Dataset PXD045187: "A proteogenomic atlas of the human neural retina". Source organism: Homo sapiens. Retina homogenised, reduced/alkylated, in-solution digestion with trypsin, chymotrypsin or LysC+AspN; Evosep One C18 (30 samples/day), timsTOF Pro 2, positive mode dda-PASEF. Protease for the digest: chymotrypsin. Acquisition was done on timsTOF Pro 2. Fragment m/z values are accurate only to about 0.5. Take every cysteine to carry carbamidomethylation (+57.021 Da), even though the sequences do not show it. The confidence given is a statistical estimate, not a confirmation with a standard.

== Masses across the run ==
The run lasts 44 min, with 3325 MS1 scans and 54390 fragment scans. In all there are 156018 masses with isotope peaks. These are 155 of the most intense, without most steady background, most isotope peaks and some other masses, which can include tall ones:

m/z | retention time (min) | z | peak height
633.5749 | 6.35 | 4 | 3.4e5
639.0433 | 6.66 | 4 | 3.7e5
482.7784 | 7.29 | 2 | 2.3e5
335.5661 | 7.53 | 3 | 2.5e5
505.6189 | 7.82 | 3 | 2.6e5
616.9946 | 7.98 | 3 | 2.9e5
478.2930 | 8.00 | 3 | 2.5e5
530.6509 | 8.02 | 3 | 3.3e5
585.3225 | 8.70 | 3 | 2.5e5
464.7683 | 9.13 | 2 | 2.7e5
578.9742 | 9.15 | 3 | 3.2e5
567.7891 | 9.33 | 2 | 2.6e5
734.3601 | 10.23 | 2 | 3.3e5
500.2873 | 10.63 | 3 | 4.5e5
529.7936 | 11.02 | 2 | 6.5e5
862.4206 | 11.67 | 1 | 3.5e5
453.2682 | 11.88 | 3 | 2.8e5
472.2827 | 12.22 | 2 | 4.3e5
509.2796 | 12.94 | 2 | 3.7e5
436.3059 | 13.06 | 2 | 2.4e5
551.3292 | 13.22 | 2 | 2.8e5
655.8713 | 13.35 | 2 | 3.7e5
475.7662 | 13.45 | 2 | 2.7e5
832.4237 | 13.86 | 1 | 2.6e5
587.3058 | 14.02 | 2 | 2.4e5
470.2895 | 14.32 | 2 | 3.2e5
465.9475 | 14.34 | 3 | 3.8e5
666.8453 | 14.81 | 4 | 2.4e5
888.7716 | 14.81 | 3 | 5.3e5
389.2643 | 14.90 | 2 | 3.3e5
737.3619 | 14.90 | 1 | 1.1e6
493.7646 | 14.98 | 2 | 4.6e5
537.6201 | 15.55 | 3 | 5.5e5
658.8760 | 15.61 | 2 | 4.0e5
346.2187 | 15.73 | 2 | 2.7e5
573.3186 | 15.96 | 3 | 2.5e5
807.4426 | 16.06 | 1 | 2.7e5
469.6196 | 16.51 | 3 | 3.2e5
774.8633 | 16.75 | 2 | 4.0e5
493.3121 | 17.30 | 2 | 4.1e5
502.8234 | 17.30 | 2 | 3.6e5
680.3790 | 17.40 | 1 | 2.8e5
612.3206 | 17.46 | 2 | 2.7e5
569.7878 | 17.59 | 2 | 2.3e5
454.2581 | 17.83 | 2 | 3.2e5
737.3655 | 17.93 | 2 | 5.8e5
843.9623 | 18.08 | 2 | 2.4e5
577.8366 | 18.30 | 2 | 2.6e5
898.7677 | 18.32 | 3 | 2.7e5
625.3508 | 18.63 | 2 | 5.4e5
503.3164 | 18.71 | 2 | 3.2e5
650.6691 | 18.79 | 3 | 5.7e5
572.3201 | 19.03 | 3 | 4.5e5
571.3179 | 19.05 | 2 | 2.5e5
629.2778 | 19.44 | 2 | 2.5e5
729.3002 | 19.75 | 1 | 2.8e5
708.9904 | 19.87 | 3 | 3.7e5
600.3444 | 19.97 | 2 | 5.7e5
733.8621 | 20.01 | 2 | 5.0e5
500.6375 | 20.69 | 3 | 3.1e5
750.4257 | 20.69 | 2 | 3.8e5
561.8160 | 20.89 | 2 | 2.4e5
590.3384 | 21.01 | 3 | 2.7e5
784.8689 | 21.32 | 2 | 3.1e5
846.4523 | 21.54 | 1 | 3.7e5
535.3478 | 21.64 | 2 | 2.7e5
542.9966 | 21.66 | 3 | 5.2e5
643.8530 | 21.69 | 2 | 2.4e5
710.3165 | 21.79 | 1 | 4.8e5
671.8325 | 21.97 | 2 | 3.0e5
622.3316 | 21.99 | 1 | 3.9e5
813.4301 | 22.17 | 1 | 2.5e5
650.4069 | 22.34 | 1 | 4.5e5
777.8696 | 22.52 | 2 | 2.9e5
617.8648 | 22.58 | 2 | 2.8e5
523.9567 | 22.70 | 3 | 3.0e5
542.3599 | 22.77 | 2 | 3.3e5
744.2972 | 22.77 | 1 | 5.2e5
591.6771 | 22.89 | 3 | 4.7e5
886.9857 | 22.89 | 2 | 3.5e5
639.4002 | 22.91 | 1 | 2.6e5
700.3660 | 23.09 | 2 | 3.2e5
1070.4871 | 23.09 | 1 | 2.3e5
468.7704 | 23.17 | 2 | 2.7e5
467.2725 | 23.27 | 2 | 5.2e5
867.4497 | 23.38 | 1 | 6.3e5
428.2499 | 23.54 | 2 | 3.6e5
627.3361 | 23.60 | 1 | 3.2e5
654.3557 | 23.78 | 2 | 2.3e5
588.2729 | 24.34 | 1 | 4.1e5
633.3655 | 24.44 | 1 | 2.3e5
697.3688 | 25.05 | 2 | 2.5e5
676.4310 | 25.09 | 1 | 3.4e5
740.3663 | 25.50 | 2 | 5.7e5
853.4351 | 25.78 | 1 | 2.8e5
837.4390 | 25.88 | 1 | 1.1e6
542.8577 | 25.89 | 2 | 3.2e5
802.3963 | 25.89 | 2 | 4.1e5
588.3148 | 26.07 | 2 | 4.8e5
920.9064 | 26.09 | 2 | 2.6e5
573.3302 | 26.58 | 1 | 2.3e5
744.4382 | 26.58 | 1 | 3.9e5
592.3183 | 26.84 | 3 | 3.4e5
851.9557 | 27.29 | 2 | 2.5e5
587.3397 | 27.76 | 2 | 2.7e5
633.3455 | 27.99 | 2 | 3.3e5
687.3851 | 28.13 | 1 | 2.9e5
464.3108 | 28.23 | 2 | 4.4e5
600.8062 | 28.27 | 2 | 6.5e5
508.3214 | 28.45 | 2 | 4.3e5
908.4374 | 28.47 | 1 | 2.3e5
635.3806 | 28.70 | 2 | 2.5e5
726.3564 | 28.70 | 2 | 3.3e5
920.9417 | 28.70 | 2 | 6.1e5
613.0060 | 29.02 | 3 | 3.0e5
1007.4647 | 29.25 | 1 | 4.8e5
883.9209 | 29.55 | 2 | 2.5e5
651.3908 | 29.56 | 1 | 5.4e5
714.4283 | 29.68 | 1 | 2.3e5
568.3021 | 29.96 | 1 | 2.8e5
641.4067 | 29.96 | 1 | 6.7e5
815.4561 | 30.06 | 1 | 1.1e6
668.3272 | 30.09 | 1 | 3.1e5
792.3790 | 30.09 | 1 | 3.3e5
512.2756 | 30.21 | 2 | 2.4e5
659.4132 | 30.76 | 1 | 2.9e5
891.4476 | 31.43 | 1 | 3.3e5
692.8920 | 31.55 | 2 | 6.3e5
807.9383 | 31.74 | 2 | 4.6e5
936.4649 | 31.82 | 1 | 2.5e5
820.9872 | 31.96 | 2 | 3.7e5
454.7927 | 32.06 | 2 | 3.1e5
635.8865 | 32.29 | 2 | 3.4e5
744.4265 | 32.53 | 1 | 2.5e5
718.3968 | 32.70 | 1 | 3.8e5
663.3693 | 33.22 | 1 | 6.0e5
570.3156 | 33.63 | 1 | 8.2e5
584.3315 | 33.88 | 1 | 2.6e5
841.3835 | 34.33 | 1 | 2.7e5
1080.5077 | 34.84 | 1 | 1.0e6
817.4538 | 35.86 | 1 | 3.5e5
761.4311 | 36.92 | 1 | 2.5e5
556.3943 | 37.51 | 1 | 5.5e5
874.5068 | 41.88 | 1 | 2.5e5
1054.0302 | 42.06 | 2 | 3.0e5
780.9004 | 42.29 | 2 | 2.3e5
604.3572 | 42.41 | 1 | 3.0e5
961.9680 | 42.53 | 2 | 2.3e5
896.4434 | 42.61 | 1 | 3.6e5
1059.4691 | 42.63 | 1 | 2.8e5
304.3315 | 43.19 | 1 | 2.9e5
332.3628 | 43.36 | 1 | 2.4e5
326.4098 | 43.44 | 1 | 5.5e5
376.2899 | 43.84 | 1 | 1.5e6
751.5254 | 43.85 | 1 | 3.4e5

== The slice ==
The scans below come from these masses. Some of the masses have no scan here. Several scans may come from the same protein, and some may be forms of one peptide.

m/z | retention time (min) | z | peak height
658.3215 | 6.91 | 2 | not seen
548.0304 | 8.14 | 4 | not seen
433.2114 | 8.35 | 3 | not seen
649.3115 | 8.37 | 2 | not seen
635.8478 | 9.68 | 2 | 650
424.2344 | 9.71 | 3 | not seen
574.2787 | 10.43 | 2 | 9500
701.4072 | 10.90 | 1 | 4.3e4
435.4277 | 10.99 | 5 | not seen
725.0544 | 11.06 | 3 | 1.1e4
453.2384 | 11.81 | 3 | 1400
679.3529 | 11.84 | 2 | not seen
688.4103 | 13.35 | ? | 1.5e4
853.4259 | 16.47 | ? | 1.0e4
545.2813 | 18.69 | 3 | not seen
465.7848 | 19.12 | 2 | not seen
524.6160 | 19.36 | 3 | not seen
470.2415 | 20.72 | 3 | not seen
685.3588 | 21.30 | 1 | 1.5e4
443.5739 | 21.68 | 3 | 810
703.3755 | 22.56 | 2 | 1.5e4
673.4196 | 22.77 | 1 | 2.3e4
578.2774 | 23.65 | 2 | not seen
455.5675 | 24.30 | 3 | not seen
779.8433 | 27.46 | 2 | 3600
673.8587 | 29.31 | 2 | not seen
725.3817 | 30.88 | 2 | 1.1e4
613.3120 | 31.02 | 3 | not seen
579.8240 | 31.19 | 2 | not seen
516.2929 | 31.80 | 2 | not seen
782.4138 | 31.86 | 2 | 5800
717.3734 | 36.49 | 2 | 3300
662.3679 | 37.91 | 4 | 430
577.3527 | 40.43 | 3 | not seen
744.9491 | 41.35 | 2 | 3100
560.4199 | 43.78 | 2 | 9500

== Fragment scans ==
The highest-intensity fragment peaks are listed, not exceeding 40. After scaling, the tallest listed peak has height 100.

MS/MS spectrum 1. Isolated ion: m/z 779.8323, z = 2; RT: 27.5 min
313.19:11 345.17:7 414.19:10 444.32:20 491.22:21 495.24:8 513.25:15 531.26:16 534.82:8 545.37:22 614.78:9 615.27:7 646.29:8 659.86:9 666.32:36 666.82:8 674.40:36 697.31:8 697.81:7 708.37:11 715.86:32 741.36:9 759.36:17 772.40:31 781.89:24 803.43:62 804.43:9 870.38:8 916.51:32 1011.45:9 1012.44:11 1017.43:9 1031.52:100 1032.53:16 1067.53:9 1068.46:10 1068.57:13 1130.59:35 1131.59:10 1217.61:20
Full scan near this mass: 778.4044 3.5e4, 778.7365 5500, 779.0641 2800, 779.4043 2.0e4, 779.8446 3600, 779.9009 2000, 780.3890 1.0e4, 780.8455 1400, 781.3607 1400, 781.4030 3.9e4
Best hit: SM[Oxidation]ANAGPNTNGSQFF
Posterior probability: 0.75
Also possible: SMANSGPNTNGSQFF [0.15]
Peaks accounted for, taking the likeliest candidate:
313.19: y2
491.22: b5
531.26: b6-NH3
741.36: b8-H2O
759.36: b8
1011.45: y9
1031.52: b11
1032.53: b11 isotope
1068.57: y10

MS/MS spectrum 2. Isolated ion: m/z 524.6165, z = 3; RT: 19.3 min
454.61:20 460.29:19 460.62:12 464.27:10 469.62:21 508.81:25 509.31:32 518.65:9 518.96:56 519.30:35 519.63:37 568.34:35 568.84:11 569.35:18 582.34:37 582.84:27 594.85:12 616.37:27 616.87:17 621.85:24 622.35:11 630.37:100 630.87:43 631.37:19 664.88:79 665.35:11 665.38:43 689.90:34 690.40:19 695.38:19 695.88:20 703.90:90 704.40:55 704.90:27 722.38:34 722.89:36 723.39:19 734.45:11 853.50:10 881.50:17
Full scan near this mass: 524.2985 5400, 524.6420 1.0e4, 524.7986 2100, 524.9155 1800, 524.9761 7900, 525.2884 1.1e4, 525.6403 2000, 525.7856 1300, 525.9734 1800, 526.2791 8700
Best hit: KDPNAPKRPPSAFF
Posterior probability: 0.99
Also possible: none
Peaks accounted for:
454.61: b8(2+)
518.96: parent-H2O(3+)
568.34: y5
594.85: b11(2+)
616.37: y11(2+)
630.37: b12(2+)
664.88: y12(2+)
665.38: y6
703.90: b13(2+)
722.38: y13(2+)

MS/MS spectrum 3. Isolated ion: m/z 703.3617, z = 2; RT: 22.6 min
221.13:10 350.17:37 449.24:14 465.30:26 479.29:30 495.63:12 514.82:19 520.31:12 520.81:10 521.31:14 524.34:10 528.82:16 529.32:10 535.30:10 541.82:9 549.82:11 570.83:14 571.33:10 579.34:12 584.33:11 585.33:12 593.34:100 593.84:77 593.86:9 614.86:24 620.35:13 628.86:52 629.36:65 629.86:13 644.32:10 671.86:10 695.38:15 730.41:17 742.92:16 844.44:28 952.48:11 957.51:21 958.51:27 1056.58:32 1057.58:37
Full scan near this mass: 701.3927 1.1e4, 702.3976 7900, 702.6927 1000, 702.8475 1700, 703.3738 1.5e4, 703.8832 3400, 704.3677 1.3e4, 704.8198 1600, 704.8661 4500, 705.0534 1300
Best hit: GKVKEGMNIVEAM
Posterior probability: 0.99
Also possible: none
Peaks accounted for:
221.13: y2
350.17: y3
449.24: y4
479.29: b9(2+)
524.34: b5-H2O
528.82: b10(2+)
571.33: a6
593.34: b11(2+)
628.86: b12(2+)
730.41: b7
844.44: b8
957.51: b9
1056.58: b10

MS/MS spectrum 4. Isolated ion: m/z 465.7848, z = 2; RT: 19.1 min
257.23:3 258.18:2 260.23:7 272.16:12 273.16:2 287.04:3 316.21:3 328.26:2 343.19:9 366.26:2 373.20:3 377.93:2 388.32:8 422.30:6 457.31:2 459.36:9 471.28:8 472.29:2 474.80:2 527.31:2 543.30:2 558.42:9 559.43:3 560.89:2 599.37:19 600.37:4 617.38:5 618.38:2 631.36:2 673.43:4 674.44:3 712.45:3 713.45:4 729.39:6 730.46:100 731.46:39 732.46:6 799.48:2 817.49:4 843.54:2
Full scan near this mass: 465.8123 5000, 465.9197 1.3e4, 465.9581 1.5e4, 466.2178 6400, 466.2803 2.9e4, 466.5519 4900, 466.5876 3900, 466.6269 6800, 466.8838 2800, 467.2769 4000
Best hit: SIGDVAKKL
Posterior probability: 0.99
Also possible: none
Peaks accounted for:
258.18: b3
260.23: y2
373.20: b4
388.32: y3
422.30: y8(2+)
459.36: y4
472.29: b5
543.30: b6
558.42: y5
559.43: y5 isotope
673.43: y6
712.45: y7-H2O
713.45: y7-NH3
730.46: y7
731.46: y7 isotope
799.48: b8
843.54: y8

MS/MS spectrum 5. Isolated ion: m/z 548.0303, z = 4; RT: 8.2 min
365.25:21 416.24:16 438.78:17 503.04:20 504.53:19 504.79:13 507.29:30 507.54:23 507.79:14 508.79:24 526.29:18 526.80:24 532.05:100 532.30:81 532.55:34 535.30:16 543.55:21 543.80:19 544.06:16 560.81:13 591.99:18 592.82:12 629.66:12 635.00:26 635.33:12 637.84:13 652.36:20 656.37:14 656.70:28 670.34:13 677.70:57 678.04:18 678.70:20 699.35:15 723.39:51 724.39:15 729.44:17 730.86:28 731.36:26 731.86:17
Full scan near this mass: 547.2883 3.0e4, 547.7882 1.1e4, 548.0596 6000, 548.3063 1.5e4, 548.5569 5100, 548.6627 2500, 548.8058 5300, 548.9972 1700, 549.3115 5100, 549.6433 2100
Best hit: SAKEKGKFEDM[Oxidation]AKADKARY
Posterior probability: 0.99
Also possible: none
Peaks accounted for:
416.24: b4
438.78: b8(2+) or y11(3+)
526.29: b5-H2O or y9-H2O(2+)
535.30: y9(2+)
560.81: b10(2+)
635.33: y5-NH3 or y16(3+)
652.36: y5
677.70: y17(3+)
723.39: y6
724.39: y6 isotope
729.44: b7
730.86: y12(2+)

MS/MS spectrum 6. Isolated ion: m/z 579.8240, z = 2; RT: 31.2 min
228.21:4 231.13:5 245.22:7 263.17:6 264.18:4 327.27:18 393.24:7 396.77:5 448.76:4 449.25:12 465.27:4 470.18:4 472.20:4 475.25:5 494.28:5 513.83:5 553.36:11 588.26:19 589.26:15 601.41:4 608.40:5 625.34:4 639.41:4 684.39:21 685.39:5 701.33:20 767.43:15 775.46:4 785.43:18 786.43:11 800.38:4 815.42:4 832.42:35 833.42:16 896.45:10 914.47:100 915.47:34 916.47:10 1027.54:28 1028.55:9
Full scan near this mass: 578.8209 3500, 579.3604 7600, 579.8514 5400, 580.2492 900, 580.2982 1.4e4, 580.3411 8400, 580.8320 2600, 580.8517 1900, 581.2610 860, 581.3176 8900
Best hit: KVVPEMTEIL
Posterior probability: 0.98
Also possible: none
Peaks accounted for:
228.21: b2
245.22: y2
327.27: b3
393.24: b7(2+)
475.25: y4
553.36: b5
588.26: y5-H2O
684.39: b6
685.39: b6 isotope
767.43: b7-H2O
785.43: b7
786.43: b7 isotope
832.42: y7
833.42: y7 isotope
896.45: b8-H2O
914.47: b8
915.47: b8 isotope
1027.54: b9
1028.55: b9 isotope

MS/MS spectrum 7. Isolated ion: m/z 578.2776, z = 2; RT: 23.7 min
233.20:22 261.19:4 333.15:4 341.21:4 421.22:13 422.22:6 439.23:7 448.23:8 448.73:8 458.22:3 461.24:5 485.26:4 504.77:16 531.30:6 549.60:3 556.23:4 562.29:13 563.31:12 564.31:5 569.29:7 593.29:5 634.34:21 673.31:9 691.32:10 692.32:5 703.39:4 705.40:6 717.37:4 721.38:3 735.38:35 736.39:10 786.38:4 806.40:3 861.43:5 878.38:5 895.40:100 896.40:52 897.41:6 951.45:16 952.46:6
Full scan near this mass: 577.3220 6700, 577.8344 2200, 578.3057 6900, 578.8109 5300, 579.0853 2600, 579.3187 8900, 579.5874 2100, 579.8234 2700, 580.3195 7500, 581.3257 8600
Best hit: FICTAKTEW
Posterior probability: 0.99
Also possible: none
Peaks accounted for:
233.20: a2
261.19: b2
421.22: b3
448.23: y7(2+)
504.77: y8(2+)
563.31: y4
564.31: y4 isotope
569.29: parent-H2O(2+)
593.29: b5
634.34: y5
703.39: b6-H2O
717.37: y6-H2O
721.38: b6
735.38: y6
736.39: y6 isotope
878.38: y7-NH3
895.40: y7
896.40: y7 isotope
951.45: b8
952.46: b8 isotope

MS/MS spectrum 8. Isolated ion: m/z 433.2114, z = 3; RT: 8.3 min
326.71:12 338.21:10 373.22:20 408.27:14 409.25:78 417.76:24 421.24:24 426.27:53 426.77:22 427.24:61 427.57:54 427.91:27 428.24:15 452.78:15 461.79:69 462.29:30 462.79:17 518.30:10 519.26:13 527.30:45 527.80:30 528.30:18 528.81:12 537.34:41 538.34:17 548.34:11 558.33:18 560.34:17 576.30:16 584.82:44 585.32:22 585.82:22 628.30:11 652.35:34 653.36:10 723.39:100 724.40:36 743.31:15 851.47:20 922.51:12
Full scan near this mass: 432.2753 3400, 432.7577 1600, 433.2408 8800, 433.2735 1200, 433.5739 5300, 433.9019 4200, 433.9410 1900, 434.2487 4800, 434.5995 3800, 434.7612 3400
Best hit: EDMAKADKARY
Posterior probability: 0.99
Also possible: none
Peaks accounted for:
326.71: y5(2+)
338.21: y2
409.25: y3
426.27: y7(2+)
427.24: parent-H2O(3+)
452.78: y8-H2O(2+)
461.79: y8(2+)
518.30: y9-H2O(2+)
527.30: y9(2+)
537.34: y4
538.34: y4 isotope
584.82: y10(2+)
628.30: b6-H2O
652.35: y5
653.36: y5 isotope
723.39: y6
724.40: y6 isotope
743.31: b7-H2O
851.47: y7
922.51: y8

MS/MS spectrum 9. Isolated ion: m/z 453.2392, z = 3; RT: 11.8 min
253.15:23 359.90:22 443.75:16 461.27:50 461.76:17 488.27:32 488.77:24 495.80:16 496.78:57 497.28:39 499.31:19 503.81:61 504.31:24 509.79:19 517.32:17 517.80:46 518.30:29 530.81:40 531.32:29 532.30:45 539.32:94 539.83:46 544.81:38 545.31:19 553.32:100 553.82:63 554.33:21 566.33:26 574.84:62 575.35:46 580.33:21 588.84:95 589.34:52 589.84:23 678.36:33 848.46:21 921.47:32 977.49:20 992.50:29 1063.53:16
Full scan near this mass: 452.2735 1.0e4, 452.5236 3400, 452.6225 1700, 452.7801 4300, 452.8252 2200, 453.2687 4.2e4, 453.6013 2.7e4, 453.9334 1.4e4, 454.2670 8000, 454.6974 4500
Best hit: KEKYEKDIAAY
Posterior probability: 0.99
Also possible: none
Peaks accounted for:
253.15: y2
461.27: b7(2+)
517.80: b8(2+)
531.32: b4-H2O
553.32: b9(2+)
588.84: b10(2+)
678.36: b5
921.47: b7

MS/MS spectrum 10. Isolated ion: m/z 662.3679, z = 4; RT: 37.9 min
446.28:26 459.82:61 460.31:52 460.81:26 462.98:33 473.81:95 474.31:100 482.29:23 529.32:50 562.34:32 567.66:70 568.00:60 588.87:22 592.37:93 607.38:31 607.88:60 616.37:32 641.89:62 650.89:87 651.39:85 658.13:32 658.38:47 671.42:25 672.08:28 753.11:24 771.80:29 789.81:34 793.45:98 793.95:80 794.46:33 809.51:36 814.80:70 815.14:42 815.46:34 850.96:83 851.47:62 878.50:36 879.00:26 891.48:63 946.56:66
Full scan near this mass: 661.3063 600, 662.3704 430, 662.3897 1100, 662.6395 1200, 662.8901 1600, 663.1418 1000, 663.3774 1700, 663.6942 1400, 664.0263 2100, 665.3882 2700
Best hit: RPKIKGEHPGLSIGDVAKKLGEMW
Posterior probability: 0.90
Also possible: none
Peaks accounted for:
446.28: y7(2+)
473.81: b8(2+)
588.87: y10(2+)
650.89: b12(2+)
658.13: parent-H2O(4+)
671.42: b19(3+)
793.45: b15(2+)
809.51: b7
850.96: y16(2+)
878.50: b17(2+)
891.48: y7
946.56: b8

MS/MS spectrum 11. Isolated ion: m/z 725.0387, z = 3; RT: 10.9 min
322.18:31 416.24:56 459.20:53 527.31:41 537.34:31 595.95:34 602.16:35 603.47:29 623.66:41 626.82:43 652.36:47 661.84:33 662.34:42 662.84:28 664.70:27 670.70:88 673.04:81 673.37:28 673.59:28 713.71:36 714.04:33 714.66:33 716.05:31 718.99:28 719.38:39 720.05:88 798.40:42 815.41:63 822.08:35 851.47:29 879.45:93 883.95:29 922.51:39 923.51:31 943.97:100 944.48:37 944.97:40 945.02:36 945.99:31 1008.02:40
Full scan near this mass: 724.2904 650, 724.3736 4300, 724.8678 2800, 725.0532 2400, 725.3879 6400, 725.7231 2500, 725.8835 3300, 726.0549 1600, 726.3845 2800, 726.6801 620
Against scan 5, the neutral mass is about 16.00 Da lighter. Recurring here: that scan's b4 and y5. Moved by the same mass, divided by the ion's charge: scan 5's y9(2+) to 527.31.
Best hit: SAKEKGKFEDMAKADKARY
Posterior probability: 0.99
Also possible: none
Peaks accounted for:
416.24: b4
527.31: y9(2+)
537.34: y4
652.36: y5
661.84: b12(2+)
664.70: b18(3+)
719.38: parent-H2O(3+)
815.41: y14(2+)
851.47: y7
879.45: y15(2+)
922.51: y8
943.97: y16(2+)
1008.02: y17(2+)

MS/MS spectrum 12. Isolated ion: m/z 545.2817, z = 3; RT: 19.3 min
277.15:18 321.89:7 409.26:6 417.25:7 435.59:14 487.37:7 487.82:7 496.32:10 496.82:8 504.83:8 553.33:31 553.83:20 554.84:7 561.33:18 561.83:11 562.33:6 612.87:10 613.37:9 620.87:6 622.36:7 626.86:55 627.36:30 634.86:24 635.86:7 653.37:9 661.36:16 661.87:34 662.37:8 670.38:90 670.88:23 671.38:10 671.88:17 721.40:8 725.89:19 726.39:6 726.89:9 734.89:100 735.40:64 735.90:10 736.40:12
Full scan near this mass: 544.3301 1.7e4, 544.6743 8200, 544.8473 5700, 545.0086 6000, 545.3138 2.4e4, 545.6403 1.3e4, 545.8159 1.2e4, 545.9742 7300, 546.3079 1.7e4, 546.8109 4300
Best hit: KKKHPDASVNFSEF
Posterior probability: 0.90
Also possible: none
Peaks accounted for:
277.15: y2-H2O
487.37: b9-H2O(2+)
496.32: b9(2+)
553.33: b10(2+)
626.86: b11(2+)
661.36: b12-H2O(2+)
670.38: b12(2+)
725.89: b13-H2O(2+)
734.89: b13(2+)

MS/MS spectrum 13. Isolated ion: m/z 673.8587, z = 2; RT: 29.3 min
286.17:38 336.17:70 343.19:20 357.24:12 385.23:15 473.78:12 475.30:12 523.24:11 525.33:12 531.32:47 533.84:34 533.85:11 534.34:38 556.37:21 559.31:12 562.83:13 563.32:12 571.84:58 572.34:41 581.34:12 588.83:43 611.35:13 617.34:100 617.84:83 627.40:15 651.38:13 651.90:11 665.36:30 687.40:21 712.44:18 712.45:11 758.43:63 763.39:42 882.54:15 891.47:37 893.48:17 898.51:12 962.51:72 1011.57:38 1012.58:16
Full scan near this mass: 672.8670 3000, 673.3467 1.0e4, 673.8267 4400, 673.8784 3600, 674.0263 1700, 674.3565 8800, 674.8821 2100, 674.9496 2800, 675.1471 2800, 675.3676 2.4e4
Best hit: IGDVAKKLGEMW
Posterior probability: 0.99
Also possible: none
Peaks accounted for:
286.17: b3
336.17: y2
357.24: a4
385.23: b4
531.32: y9(2+)
556.37: a6
571.84: b11(2+)
588.83: y10(2+)
617.34: y11(2+)
712.44: b7
763.39: y6
882.54: b9
891.47: y7
962.51: y8
1011.57: b10
1012.58: b10 isotope

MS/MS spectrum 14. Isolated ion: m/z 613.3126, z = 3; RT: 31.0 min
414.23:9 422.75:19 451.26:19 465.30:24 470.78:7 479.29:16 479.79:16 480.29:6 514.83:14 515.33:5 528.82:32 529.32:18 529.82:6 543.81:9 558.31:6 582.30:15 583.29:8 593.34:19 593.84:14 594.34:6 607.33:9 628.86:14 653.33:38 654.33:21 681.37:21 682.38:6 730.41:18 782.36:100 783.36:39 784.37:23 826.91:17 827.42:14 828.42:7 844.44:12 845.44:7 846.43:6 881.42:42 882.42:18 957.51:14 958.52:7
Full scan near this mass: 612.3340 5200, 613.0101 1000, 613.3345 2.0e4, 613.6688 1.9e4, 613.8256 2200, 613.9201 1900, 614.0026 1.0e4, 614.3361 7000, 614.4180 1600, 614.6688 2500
Relative to scan 3, the neutral mass is about 432.21 Da heavier. Recurring here: that scan's b7, b8, b9, b9(2+), b10(2+), b11(2+) and b12(2+). Moved by the same mass: that scan's y2 to 653.33 (y5 here), y3 to 782.36 (y6 here), y4 to 881.42 (y7 here).
Best hit: GKVKEGMNIVEAMERF
Posterior probability: 0.99
Also possible: none
Peaks accounted for:
422.75: b8(2+)
451.26: y3
479.29: b9(2+)
528.82: b10(2+)
582.30: y4
593.34: b11(2+)
607.33: parent-H2O(3+)
628.86: b12(2+)
653.33: y5
654.33: y5 isotope
730.41: b7
782.36: y6
783.36: y6 isotope
826.91: y14(2+)
844.44: b8
845.44: b8 isotope
881.42: y7
882.42: y7 isotope
957.51: b9
958.52: b9 isotope

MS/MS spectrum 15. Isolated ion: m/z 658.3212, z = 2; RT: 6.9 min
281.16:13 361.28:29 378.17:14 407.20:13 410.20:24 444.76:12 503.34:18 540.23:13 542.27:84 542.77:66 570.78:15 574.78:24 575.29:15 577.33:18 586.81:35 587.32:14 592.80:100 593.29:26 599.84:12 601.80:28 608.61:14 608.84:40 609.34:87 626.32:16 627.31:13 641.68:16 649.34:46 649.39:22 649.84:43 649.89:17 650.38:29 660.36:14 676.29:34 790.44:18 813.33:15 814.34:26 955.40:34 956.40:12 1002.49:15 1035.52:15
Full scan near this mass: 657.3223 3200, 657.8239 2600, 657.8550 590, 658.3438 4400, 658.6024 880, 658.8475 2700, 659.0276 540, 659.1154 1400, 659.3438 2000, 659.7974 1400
Best hit: [Acetyl]-THEEHHAAKTL
Posterior probability: 0.99
Also possible: none
Peaks accounted for:
281.16: b2
361.28: y3
407.20: b6(2+)
410.20: b3
503.34: y5
542.27: b9(2+)
586.81: y10(2+)
592.80: b10(2+)
649.34: parent-H2O(2+)
676.29: b5
813.33: b6
955.40: b8
956.40: b8 isotope
1035.52: y9

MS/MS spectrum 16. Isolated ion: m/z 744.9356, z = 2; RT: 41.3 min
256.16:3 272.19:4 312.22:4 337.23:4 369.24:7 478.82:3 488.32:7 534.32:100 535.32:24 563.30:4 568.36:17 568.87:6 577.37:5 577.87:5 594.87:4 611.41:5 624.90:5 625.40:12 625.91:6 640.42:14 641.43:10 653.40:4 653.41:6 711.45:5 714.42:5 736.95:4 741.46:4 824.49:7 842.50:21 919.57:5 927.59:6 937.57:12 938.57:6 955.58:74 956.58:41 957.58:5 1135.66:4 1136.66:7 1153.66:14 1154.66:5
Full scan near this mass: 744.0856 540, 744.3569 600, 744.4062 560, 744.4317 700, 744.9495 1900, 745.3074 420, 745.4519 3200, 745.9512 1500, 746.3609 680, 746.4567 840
Best hit: KLGEIVTTIPTIGF
Posterior probability: 0.90
Also possible: none
Peaks accounted for:
534.32: y5
535.32: y5 isotope
568.36: b11-H2O(2+)
577.37: b11(2+)
640.42: b6
741.46: b7
824.49: b8-H2O
842.50: b8
927.59: a9
937.57: b9-H2O
955.58: b9
956.58: b9 isotope
1135.66: b11-H2O
1136.66: b11-NH3
1153.66: b11
1154.66: b11 isotope

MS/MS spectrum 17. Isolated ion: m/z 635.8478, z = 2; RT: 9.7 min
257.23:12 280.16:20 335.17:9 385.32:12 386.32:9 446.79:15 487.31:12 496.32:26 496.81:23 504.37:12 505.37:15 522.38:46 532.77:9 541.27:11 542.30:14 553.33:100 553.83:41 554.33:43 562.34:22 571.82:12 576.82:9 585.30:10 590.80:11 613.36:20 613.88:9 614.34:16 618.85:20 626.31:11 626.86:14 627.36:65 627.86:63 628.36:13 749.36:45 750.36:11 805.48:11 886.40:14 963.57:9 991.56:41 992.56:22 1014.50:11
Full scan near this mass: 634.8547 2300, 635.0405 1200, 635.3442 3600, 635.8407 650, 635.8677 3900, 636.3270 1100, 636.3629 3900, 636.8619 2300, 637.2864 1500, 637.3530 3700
Best hit: KKKHPDASVNF
Posterior probability: 0.99
Also possible: none
Peaks accounted for:
257.23: b2
280.16: y2
385.32: b3
446.79: b8(2+)
496.32: b9(2+)
504.37: b4-H2O
505.37: b4-NH3
522.38: b4
553.33: b10(2+)
571.82: y10(2+)
626.86: parent-H2O(2+)
749.36: y7
750.36: y7 isotope
805.48: b7
886.40: y8
963.57: a9
991.56: b9
992.56: b9 isotope
1014.50: y9

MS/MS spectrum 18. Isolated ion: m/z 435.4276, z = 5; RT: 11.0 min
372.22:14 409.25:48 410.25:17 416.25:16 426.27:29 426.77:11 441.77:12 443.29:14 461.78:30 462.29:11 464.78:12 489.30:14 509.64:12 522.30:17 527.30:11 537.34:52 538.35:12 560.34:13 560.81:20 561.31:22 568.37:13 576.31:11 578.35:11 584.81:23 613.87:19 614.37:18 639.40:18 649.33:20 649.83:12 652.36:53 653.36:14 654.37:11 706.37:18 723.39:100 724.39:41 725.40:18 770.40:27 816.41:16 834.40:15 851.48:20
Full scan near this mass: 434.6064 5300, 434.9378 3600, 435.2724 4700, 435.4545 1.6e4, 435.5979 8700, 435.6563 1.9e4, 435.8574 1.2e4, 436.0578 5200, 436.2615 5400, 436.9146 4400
Same neutral mass as scan 11, in a different charge state and at about the same time. Shared peaks include scan 11's b4, y4, y5 and y7.
Best hit: SAKEKGKFEDMAKADKARY
Posterior probability: 0.99
Also possible: none
Peaks accounted for:
409.25: y3
410.25: y3 isotope
416.25: b4
426.27: y7(2+)
461.78: y8(2+)
527.30: y9(2+) or b5-NH3
537.34: y4
538.35: y4 isotope
560.81: b10(2+)
584.81: y10(2+)
649.33: y11(2+)
652.36: y5
653.36: y5 isotope
706.37: y6-NH3
723.39: y6
724.39: y6 isotope
851.48: y7

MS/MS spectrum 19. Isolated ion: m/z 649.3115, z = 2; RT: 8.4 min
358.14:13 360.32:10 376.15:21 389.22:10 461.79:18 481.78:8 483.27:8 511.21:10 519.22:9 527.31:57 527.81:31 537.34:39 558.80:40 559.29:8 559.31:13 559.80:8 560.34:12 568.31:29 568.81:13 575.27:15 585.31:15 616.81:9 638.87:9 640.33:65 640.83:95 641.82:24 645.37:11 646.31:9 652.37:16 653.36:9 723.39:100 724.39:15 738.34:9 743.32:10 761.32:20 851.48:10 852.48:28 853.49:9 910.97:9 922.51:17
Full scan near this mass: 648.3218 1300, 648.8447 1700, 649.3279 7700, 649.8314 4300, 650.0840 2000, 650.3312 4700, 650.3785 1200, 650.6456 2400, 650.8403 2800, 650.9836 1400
Same neutral mass as scan 8, in a different charge state and at about the same time. Recurring here: scan 8's y4, y5, y6, y7, y8, y8(2+) and y9(2+).
Best hit: EDMAKADKARY
Posterior probability: 0.99
Also possible: none
Peaks accounted for:
358.14: b3-H2O
376.15: b3
461.79: y8(2+)
527.31: y9(2+)
537.34: y4
558.80: b10(2+)
575.27: b5
640.33: parent-H2O(2+)
652.37: y5
723.39: y6
724.39: y6 isotope
743.32: b7-H2O
761.32: b7
851.48: y7
922.51: y8

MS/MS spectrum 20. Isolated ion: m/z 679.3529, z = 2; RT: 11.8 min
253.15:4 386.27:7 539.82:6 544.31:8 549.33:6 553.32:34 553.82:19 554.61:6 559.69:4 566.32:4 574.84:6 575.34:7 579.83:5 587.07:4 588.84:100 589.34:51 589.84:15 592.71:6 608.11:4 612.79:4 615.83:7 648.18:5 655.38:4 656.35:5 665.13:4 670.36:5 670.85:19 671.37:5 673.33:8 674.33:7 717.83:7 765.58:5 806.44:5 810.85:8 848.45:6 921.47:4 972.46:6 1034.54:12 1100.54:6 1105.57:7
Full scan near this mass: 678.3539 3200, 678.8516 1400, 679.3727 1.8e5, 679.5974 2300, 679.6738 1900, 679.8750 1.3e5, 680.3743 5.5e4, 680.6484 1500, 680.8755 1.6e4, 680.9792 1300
Same neutral mass as scan 9, in a different charge state and at about the same time. Shared peaks include scan 9's b7, b9(2+), b10(2+) and y2.
Best hit: KEKYEKDIAAY
Posterior probability: 0.99
Also possible: none
Peaks accounted for:
253.15: y2
386.27: b3
544.31: b9-H2O(2+)
549.33: b4
553.32: b9(2+)
588.84: b10(2+)
670.36: parent-H2O(2+)
806.44: b6
921.47: b7
972.46: y8
1034.54: b8
1100.54: y9
1105.57: b9

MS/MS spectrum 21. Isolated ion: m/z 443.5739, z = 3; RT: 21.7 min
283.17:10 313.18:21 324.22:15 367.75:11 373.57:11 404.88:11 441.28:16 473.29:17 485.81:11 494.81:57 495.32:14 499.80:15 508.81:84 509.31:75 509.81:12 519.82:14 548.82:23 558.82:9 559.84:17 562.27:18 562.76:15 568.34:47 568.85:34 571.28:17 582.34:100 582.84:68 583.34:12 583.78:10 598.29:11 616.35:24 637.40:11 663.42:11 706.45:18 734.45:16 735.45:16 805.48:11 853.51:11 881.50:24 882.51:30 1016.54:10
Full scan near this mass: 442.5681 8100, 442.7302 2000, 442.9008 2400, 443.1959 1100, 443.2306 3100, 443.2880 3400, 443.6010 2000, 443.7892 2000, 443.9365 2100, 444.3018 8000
Compared with scan 2, this peptide measures about 243.13 Da lighter. The peaks in common include that scan's y5 and y11(2+). Moved by the same mass, divided by the ion's charge: that scan's b11(2+) to 473.29 (b9(2+) here), b12(2+) to 508.81 (b10(2+) here), b13(2+) to 582.34 (b11(2+) here).
Best hit: PNAPKRPPSAFF
Posterior probability: 0.99
Also possible: none
Peaks accounted for:
283.17: b3
313.18: y2
473.29: b9(2+)
499.80: b10-H2O(2+)
508.81: b10(2+)
568.34: y5
582.34: b11(2+)
616.35: y11(2+)
1016.54: b10

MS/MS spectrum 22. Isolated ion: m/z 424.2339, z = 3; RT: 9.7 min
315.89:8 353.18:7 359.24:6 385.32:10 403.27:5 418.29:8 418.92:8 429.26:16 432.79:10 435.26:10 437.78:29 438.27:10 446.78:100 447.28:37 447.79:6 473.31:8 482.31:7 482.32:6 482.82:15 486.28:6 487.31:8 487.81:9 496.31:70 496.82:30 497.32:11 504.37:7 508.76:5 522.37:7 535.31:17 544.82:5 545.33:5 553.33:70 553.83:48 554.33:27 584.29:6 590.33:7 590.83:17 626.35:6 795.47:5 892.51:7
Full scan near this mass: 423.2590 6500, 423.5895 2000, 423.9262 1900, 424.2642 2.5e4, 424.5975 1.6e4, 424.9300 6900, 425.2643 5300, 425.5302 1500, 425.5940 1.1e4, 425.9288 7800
Same neutral mass as scan 17, at another charge and at about the same time. Recurring here: scan 17's b3, b4, b8(2+), b9(2+) and b10(2+).
Best hit: KKKHPDASVNF
Posterior probability: 0.99
Also possible: none
Peaks accounted for:
385.32: b3
403.27: b7(2+)
437.78: b8-H2O(2+)
446.78: b8(2+)
496.31: b9(2+)
504.37: b4-H2O
522.37: b4
553.33: b10(2+)
892.51: b8

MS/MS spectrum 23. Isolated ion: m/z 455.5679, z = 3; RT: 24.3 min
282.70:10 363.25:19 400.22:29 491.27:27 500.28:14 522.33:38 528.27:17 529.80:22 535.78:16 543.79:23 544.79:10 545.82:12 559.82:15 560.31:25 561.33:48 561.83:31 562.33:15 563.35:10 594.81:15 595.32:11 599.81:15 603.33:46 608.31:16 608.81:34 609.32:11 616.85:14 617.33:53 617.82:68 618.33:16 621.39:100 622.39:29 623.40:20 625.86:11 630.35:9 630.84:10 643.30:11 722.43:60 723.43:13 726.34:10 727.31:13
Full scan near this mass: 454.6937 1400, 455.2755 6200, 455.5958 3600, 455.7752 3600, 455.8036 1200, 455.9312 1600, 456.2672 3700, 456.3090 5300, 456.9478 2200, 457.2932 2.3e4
Best hit: DQRQDTVRSFL
Posterior probability: 0.99
Also possible: none
Peaks accounted for:
400.22: b3
500.28: b8(2+) or a4
522.33: y4
528.27: b4
543.79: b9(2+)
561.33: y9(2+)
617.33: b10(2+)
621.39: y5
622.39: y5 isotope
643.30: b5
722.43: y6
723.43: y6 isotope
726.34: b6-H2O

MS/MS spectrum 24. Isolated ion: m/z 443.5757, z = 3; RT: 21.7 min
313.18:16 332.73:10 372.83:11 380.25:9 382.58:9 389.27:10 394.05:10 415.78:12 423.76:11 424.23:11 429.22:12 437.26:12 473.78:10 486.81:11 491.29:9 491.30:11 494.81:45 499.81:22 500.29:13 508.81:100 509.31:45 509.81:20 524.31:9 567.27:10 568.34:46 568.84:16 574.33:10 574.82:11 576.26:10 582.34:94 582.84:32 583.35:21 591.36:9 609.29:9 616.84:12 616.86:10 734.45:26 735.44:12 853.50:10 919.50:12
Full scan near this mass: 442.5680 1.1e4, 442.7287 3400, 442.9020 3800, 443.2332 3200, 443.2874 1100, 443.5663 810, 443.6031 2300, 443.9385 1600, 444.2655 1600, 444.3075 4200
The same precursor as scan 21 and at about the same time. The peaks in common include scan 21's b10(2+), b11(2+), y2 and y5.
Best hit: PNAPKRPPSAFF
Posterior probability: 0.80
Also possible: none
Peaks accounted for:
313.18: y2
332.73: b6(2+)
380.25: b4
491.30: b5-NH3
508.81: b10(2+)
568.34: y5
582.34: b11(2+)

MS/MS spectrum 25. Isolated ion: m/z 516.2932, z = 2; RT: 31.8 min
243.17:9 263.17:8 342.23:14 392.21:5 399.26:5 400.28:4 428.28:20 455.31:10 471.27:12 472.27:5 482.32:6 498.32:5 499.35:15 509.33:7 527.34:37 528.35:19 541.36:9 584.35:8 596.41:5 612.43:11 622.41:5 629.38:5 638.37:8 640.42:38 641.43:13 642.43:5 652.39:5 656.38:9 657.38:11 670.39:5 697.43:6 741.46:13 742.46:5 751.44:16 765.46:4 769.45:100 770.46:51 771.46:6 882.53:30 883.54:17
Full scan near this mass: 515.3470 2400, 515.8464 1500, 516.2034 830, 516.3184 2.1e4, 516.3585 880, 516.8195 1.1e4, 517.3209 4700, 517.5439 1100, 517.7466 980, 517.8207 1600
Best hit: no confident match

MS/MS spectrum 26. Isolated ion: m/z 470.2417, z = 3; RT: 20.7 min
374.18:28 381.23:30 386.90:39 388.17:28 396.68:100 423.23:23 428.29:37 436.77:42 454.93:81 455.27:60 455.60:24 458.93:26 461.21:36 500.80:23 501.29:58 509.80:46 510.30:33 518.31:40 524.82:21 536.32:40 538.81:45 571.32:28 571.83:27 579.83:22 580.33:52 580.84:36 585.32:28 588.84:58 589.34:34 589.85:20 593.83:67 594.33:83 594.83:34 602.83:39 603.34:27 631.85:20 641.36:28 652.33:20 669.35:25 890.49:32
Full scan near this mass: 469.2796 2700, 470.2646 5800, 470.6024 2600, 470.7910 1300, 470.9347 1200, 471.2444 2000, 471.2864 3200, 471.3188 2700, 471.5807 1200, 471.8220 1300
Best hit: EHRIPKEQWW
Posterior probability: 0.99
Also possible: none
Peaks accounted for:
381.23: b6(2+)
423.23: b3
500.80: b8-H2O(2+)
509.80: b8(2+)
536.32: b4
571.83: y8(2+)
602.83: b9(2+)
890.49: b7

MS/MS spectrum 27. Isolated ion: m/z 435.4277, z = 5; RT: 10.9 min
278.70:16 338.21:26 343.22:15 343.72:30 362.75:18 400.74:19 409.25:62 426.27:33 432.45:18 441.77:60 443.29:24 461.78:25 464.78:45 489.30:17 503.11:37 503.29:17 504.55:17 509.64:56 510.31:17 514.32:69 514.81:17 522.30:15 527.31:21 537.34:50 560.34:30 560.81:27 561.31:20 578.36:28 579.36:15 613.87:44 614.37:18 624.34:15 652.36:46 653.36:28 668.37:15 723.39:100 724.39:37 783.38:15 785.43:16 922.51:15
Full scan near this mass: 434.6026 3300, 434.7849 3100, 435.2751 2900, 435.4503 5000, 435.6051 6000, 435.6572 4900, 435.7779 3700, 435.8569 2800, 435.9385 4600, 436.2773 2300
Same precursor as scan 18 and at about the same time. The peaks in common include scan 18's b10(2+), y3, y4, y5, y6, y7(2+) and y8(2+).
Best hit: SAKEKGKFEDMAKADKARY
Posterior probability: 0.99
Also possible: none
Peaks accounted for:
338.21: y2
409.25: y3
426.27: y7(2+)
441.77: b12(3+)
461.78: y8(2+)
503.11: b9(2+)
527.31: y9(2+) or b5-NH3
537.34: y4
560.81: b10(2+)
652.36: y5
723.39: y6
724.39: y6 isotope
922.51: y8

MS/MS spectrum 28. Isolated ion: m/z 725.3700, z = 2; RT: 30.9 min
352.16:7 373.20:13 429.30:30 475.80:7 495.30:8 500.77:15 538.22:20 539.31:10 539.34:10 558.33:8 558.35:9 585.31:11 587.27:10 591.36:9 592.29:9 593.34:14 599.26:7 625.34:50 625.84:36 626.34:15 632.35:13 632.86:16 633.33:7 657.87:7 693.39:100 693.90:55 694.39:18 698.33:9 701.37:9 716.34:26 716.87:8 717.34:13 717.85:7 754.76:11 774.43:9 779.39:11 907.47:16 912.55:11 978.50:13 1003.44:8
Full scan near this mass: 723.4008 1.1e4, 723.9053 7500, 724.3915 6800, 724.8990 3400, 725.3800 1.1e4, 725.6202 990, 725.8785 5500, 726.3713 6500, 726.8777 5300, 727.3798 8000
Relative to scan 4, this peptide measures about 519.17 Da heavier. Shared peaks include scan 4's b4. Shifted by that mass: that scan's y2 to 779.39 (y6 here), y3 to 907.47 (y7 here), y4 to 978.50 (y8 here).
Best hit: SIGDVAKKLGEM[Oxidation]W
Posterior probability: 0.98
Also possible: none
Peaks accounted for:
352.16: y2
373.20: b4
538.22: y4
625.34: y11(2+)
716.34: parent-H2O(2+)
779.39: y6
907.47: y7
912.55: b9
978.50: y8

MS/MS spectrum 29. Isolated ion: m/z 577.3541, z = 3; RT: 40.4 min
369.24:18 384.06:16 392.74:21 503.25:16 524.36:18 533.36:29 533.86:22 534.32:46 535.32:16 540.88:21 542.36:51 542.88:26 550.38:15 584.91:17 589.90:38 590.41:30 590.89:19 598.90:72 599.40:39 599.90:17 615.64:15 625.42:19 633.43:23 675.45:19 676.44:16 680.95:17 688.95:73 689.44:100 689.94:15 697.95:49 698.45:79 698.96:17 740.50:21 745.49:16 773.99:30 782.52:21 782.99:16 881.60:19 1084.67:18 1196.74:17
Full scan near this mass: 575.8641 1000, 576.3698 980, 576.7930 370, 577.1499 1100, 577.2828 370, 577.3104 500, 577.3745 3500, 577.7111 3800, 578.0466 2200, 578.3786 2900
Against scan 16, this peptide measures about 241.18 Da heavier. Recurring here: scan 16's y5. Moved by the same mass, divided by the ion's charge: scan 16's b6 to 881.60 (b8 here), b9 to 1196.74 (b11 here), b11(2+) to 697.95 (b13(2+) here).
Best hit: KLKLGEIVTTIPTIGF
Posterior probability: 0.90
Also possible: none
Peaks accounted for:
533.36: b10-H2O(2+)
534.32: y5
535.32: y5 isotope
542.36: b10(2+)
589.90: b11-H2O(2+)
598.90: b11(2+)
688.95: b13-H2O(2+)
697.95: b13(2+)
773.99: b15-H2O(2+)
782.52: b7
782.99: b15(2+)
881.60: b8
1196.74: b11

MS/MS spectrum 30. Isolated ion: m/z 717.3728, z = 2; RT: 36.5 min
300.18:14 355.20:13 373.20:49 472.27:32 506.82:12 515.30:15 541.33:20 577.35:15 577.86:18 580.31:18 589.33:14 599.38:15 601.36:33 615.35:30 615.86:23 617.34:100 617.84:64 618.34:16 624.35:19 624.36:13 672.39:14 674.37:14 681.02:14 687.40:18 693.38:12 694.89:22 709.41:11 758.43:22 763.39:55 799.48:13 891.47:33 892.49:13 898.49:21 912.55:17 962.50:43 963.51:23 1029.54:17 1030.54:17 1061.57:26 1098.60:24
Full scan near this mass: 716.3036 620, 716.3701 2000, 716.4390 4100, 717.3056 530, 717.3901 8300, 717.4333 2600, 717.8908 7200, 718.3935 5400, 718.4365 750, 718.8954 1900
Relative to scan 28, the neutral mass is about 15.99 Da lighter. The peaks in common include scan 28's b4 and b9. Shifted by that mass, divided by the ion's charge: scan 28's y6 to 763.39, y7 to 891.47, y8 to 962.50, y11(2+) to 617.34.
Best hit: SIGDVAKKLGEMW
Posterior probability: 0.99
Also possible: none
Peaks accounted for:
355.20: b4-H2O
373.20: b4
472.27: b5
515.30: a6
615.35: b12(2+)
617.34: y11(2+)
763.39: y6
799.48: b8
891.47: y7
892.49: y7 isotope
912.55: b9
962.50: y8
963.51: y8 isotope
1061.57: y9
1098.60: b11

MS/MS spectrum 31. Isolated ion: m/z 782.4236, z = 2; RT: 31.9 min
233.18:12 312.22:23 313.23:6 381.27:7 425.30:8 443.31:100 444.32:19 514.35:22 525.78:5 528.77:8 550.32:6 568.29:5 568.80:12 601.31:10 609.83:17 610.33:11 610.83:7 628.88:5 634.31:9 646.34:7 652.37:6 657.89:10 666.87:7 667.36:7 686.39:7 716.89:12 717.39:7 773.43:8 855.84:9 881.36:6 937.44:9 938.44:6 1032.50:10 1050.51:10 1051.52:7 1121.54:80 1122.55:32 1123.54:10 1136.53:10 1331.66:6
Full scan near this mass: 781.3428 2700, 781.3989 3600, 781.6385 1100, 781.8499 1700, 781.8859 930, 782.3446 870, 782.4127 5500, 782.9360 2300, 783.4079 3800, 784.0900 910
Best hit: VIAEHANDSLAPITL
Posterior probability: 0.99
Also possible: none
Peaks accounted for:
233.18: y2
425.30: y4-H2O
443.31: y4
444.32: y4 isotope
514.35: y5
525.78: b10(2+)
550.32: b5
609.83: b12(2+)
667.36: y13-H2O(2+)
716.89: b14(2+)
717.39: b7-H2O
773.43: parent-H2O(2+)
937.44: b9
938.44: b9 isotope
1032.50: b10-H2O
1050.51: b10
1051.52: b10 isotope
1121.54: b11
1122.55: b11 isotope
1331.66: b13

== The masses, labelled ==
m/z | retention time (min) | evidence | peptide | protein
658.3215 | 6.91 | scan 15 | [Acetyl]-THEEHHAAKTL | PFKM
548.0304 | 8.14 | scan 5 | SAKEKGKFEDM[Oxidation]AKADKARY | HMGB1
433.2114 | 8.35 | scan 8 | EDMAKADKARY | HMGB1
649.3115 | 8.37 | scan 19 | EDMAKADKARY | HMGB1
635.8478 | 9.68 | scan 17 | KKKHPDASVNF | HMGB1
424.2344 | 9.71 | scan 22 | KKKHPDASVNF | HMGB1
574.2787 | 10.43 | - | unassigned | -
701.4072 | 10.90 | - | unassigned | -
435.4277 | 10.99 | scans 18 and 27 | SAKEKGKFEDMAKADKARY | HMGB1
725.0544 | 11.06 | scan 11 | SAKEKGKFEDMAKADKARY | HMGB1
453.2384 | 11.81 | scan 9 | KEKYEKDIAAY | HMGB1 (or a close relative)
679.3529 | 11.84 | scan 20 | KEKYEKDIAAY | HMGB1 (or a close relative)
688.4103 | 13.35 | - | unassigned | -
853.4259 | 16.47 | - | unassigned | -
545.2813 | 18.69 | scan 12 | KKKHPDASVNFSEF | HMGB1
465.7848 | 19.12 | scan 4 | SIGDVAKKL | HMGB1 (or a close relative)
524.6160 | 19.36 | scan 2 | KDPNAPKRPPSAFF | HMGB1 (or a close relative)
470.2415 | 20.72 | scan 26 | EHRIPKEQWW | PFKM (or a close relative)
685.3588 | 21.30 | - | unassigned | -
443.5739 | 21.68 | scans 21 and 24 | PNAPKRPPSAFF | HMGB1 (or a close relative)
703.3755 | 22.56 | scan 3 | GKVKEGMNIVEAM | PPIA
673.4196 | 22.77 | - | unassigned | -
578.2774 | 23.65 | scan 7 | FICTAKTEW | PPIA (or a close relative)
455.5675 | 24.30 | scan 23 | DQRQDTVRSFL | TBCB
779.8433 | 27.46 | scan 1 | SM[Oxidation]ANAGPNTNGSQFF (uncertain) | PPIA (or a close relative), if the peptide is right
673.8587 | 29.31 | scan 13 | IGDVAKKLGEMW | HMGB1 (or a close relative)
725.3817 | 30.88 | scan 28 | SIGDVAKKLGEM[Oxidation]W | HMGB1 (or a close relative)
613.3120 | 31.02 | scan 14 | GKVKEGMNIVEAMERF | PPIA
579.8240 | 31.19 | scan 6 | KVVPEMTEIL | ETFA
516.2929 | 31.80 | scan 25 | unassigned | -
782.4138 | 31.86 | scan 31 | VIAEHANDSLAPITL | ETFA
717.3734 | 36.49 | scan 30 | SIGDVAKKLGEMW | HMGB1 (or a close relative)
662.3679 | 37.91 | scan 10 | RPKIKGEHPGLSIGDVAKKLGEMW | HMGB1
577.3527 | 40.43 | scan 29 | KLKLGEIVTTIPTIGF | ARF1 (or a close relative)
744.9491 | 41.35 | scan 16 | KLGEIVTTIPTIGF | ARF1 (or a close relative)
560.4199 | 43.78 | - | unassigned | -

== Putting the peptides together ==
- Scans 2, 4, 5, 8, 9, 10, 11, 12, 13, 17, 18, 19, 20, 21, 22, 27, 28 and 30: 11 peptides of High mobility group protein B1 (HMGB1, P09429). These scans cover residues 28-41, 53-71, 90-103, 110-133 and 152-162 of its 215 residues. 6 of the peptides could also come from a close relative. Scan 24 may belong here too.
- Scans 3, 7 and 14: 3 peptides of Peptidyl-prolyl cis-trans isomerase A (PPIA, P62937). These scans cover residues 113-121 and 130-145 of its 165 residues. 1 of the peptides could also come from a close relative. Scan 1 may belong here too.
- Scans 6 and 31: 2 peptides of Electron transfer flavoprotein subunit alpha, mitochondrial (ETFA, P13804). These scans cover residues 24-38 and 321-330 of its 333 residues.
- Scans 15 and 26: 2 peptides of ATP-dependent 6-phosphofructokinase, muscle type (PFKM, P08237). These scans cover residues 2-12 and 733-742 of its 780 residues. 1 of the peptides could also come from a close relative.
- Scans 16 and 29: 2 peptides of ADP-ribosylation factor 1 (ARF1, P84077). These scans cover residues 36-51 of its 181 residues. Each could also come from a close relative.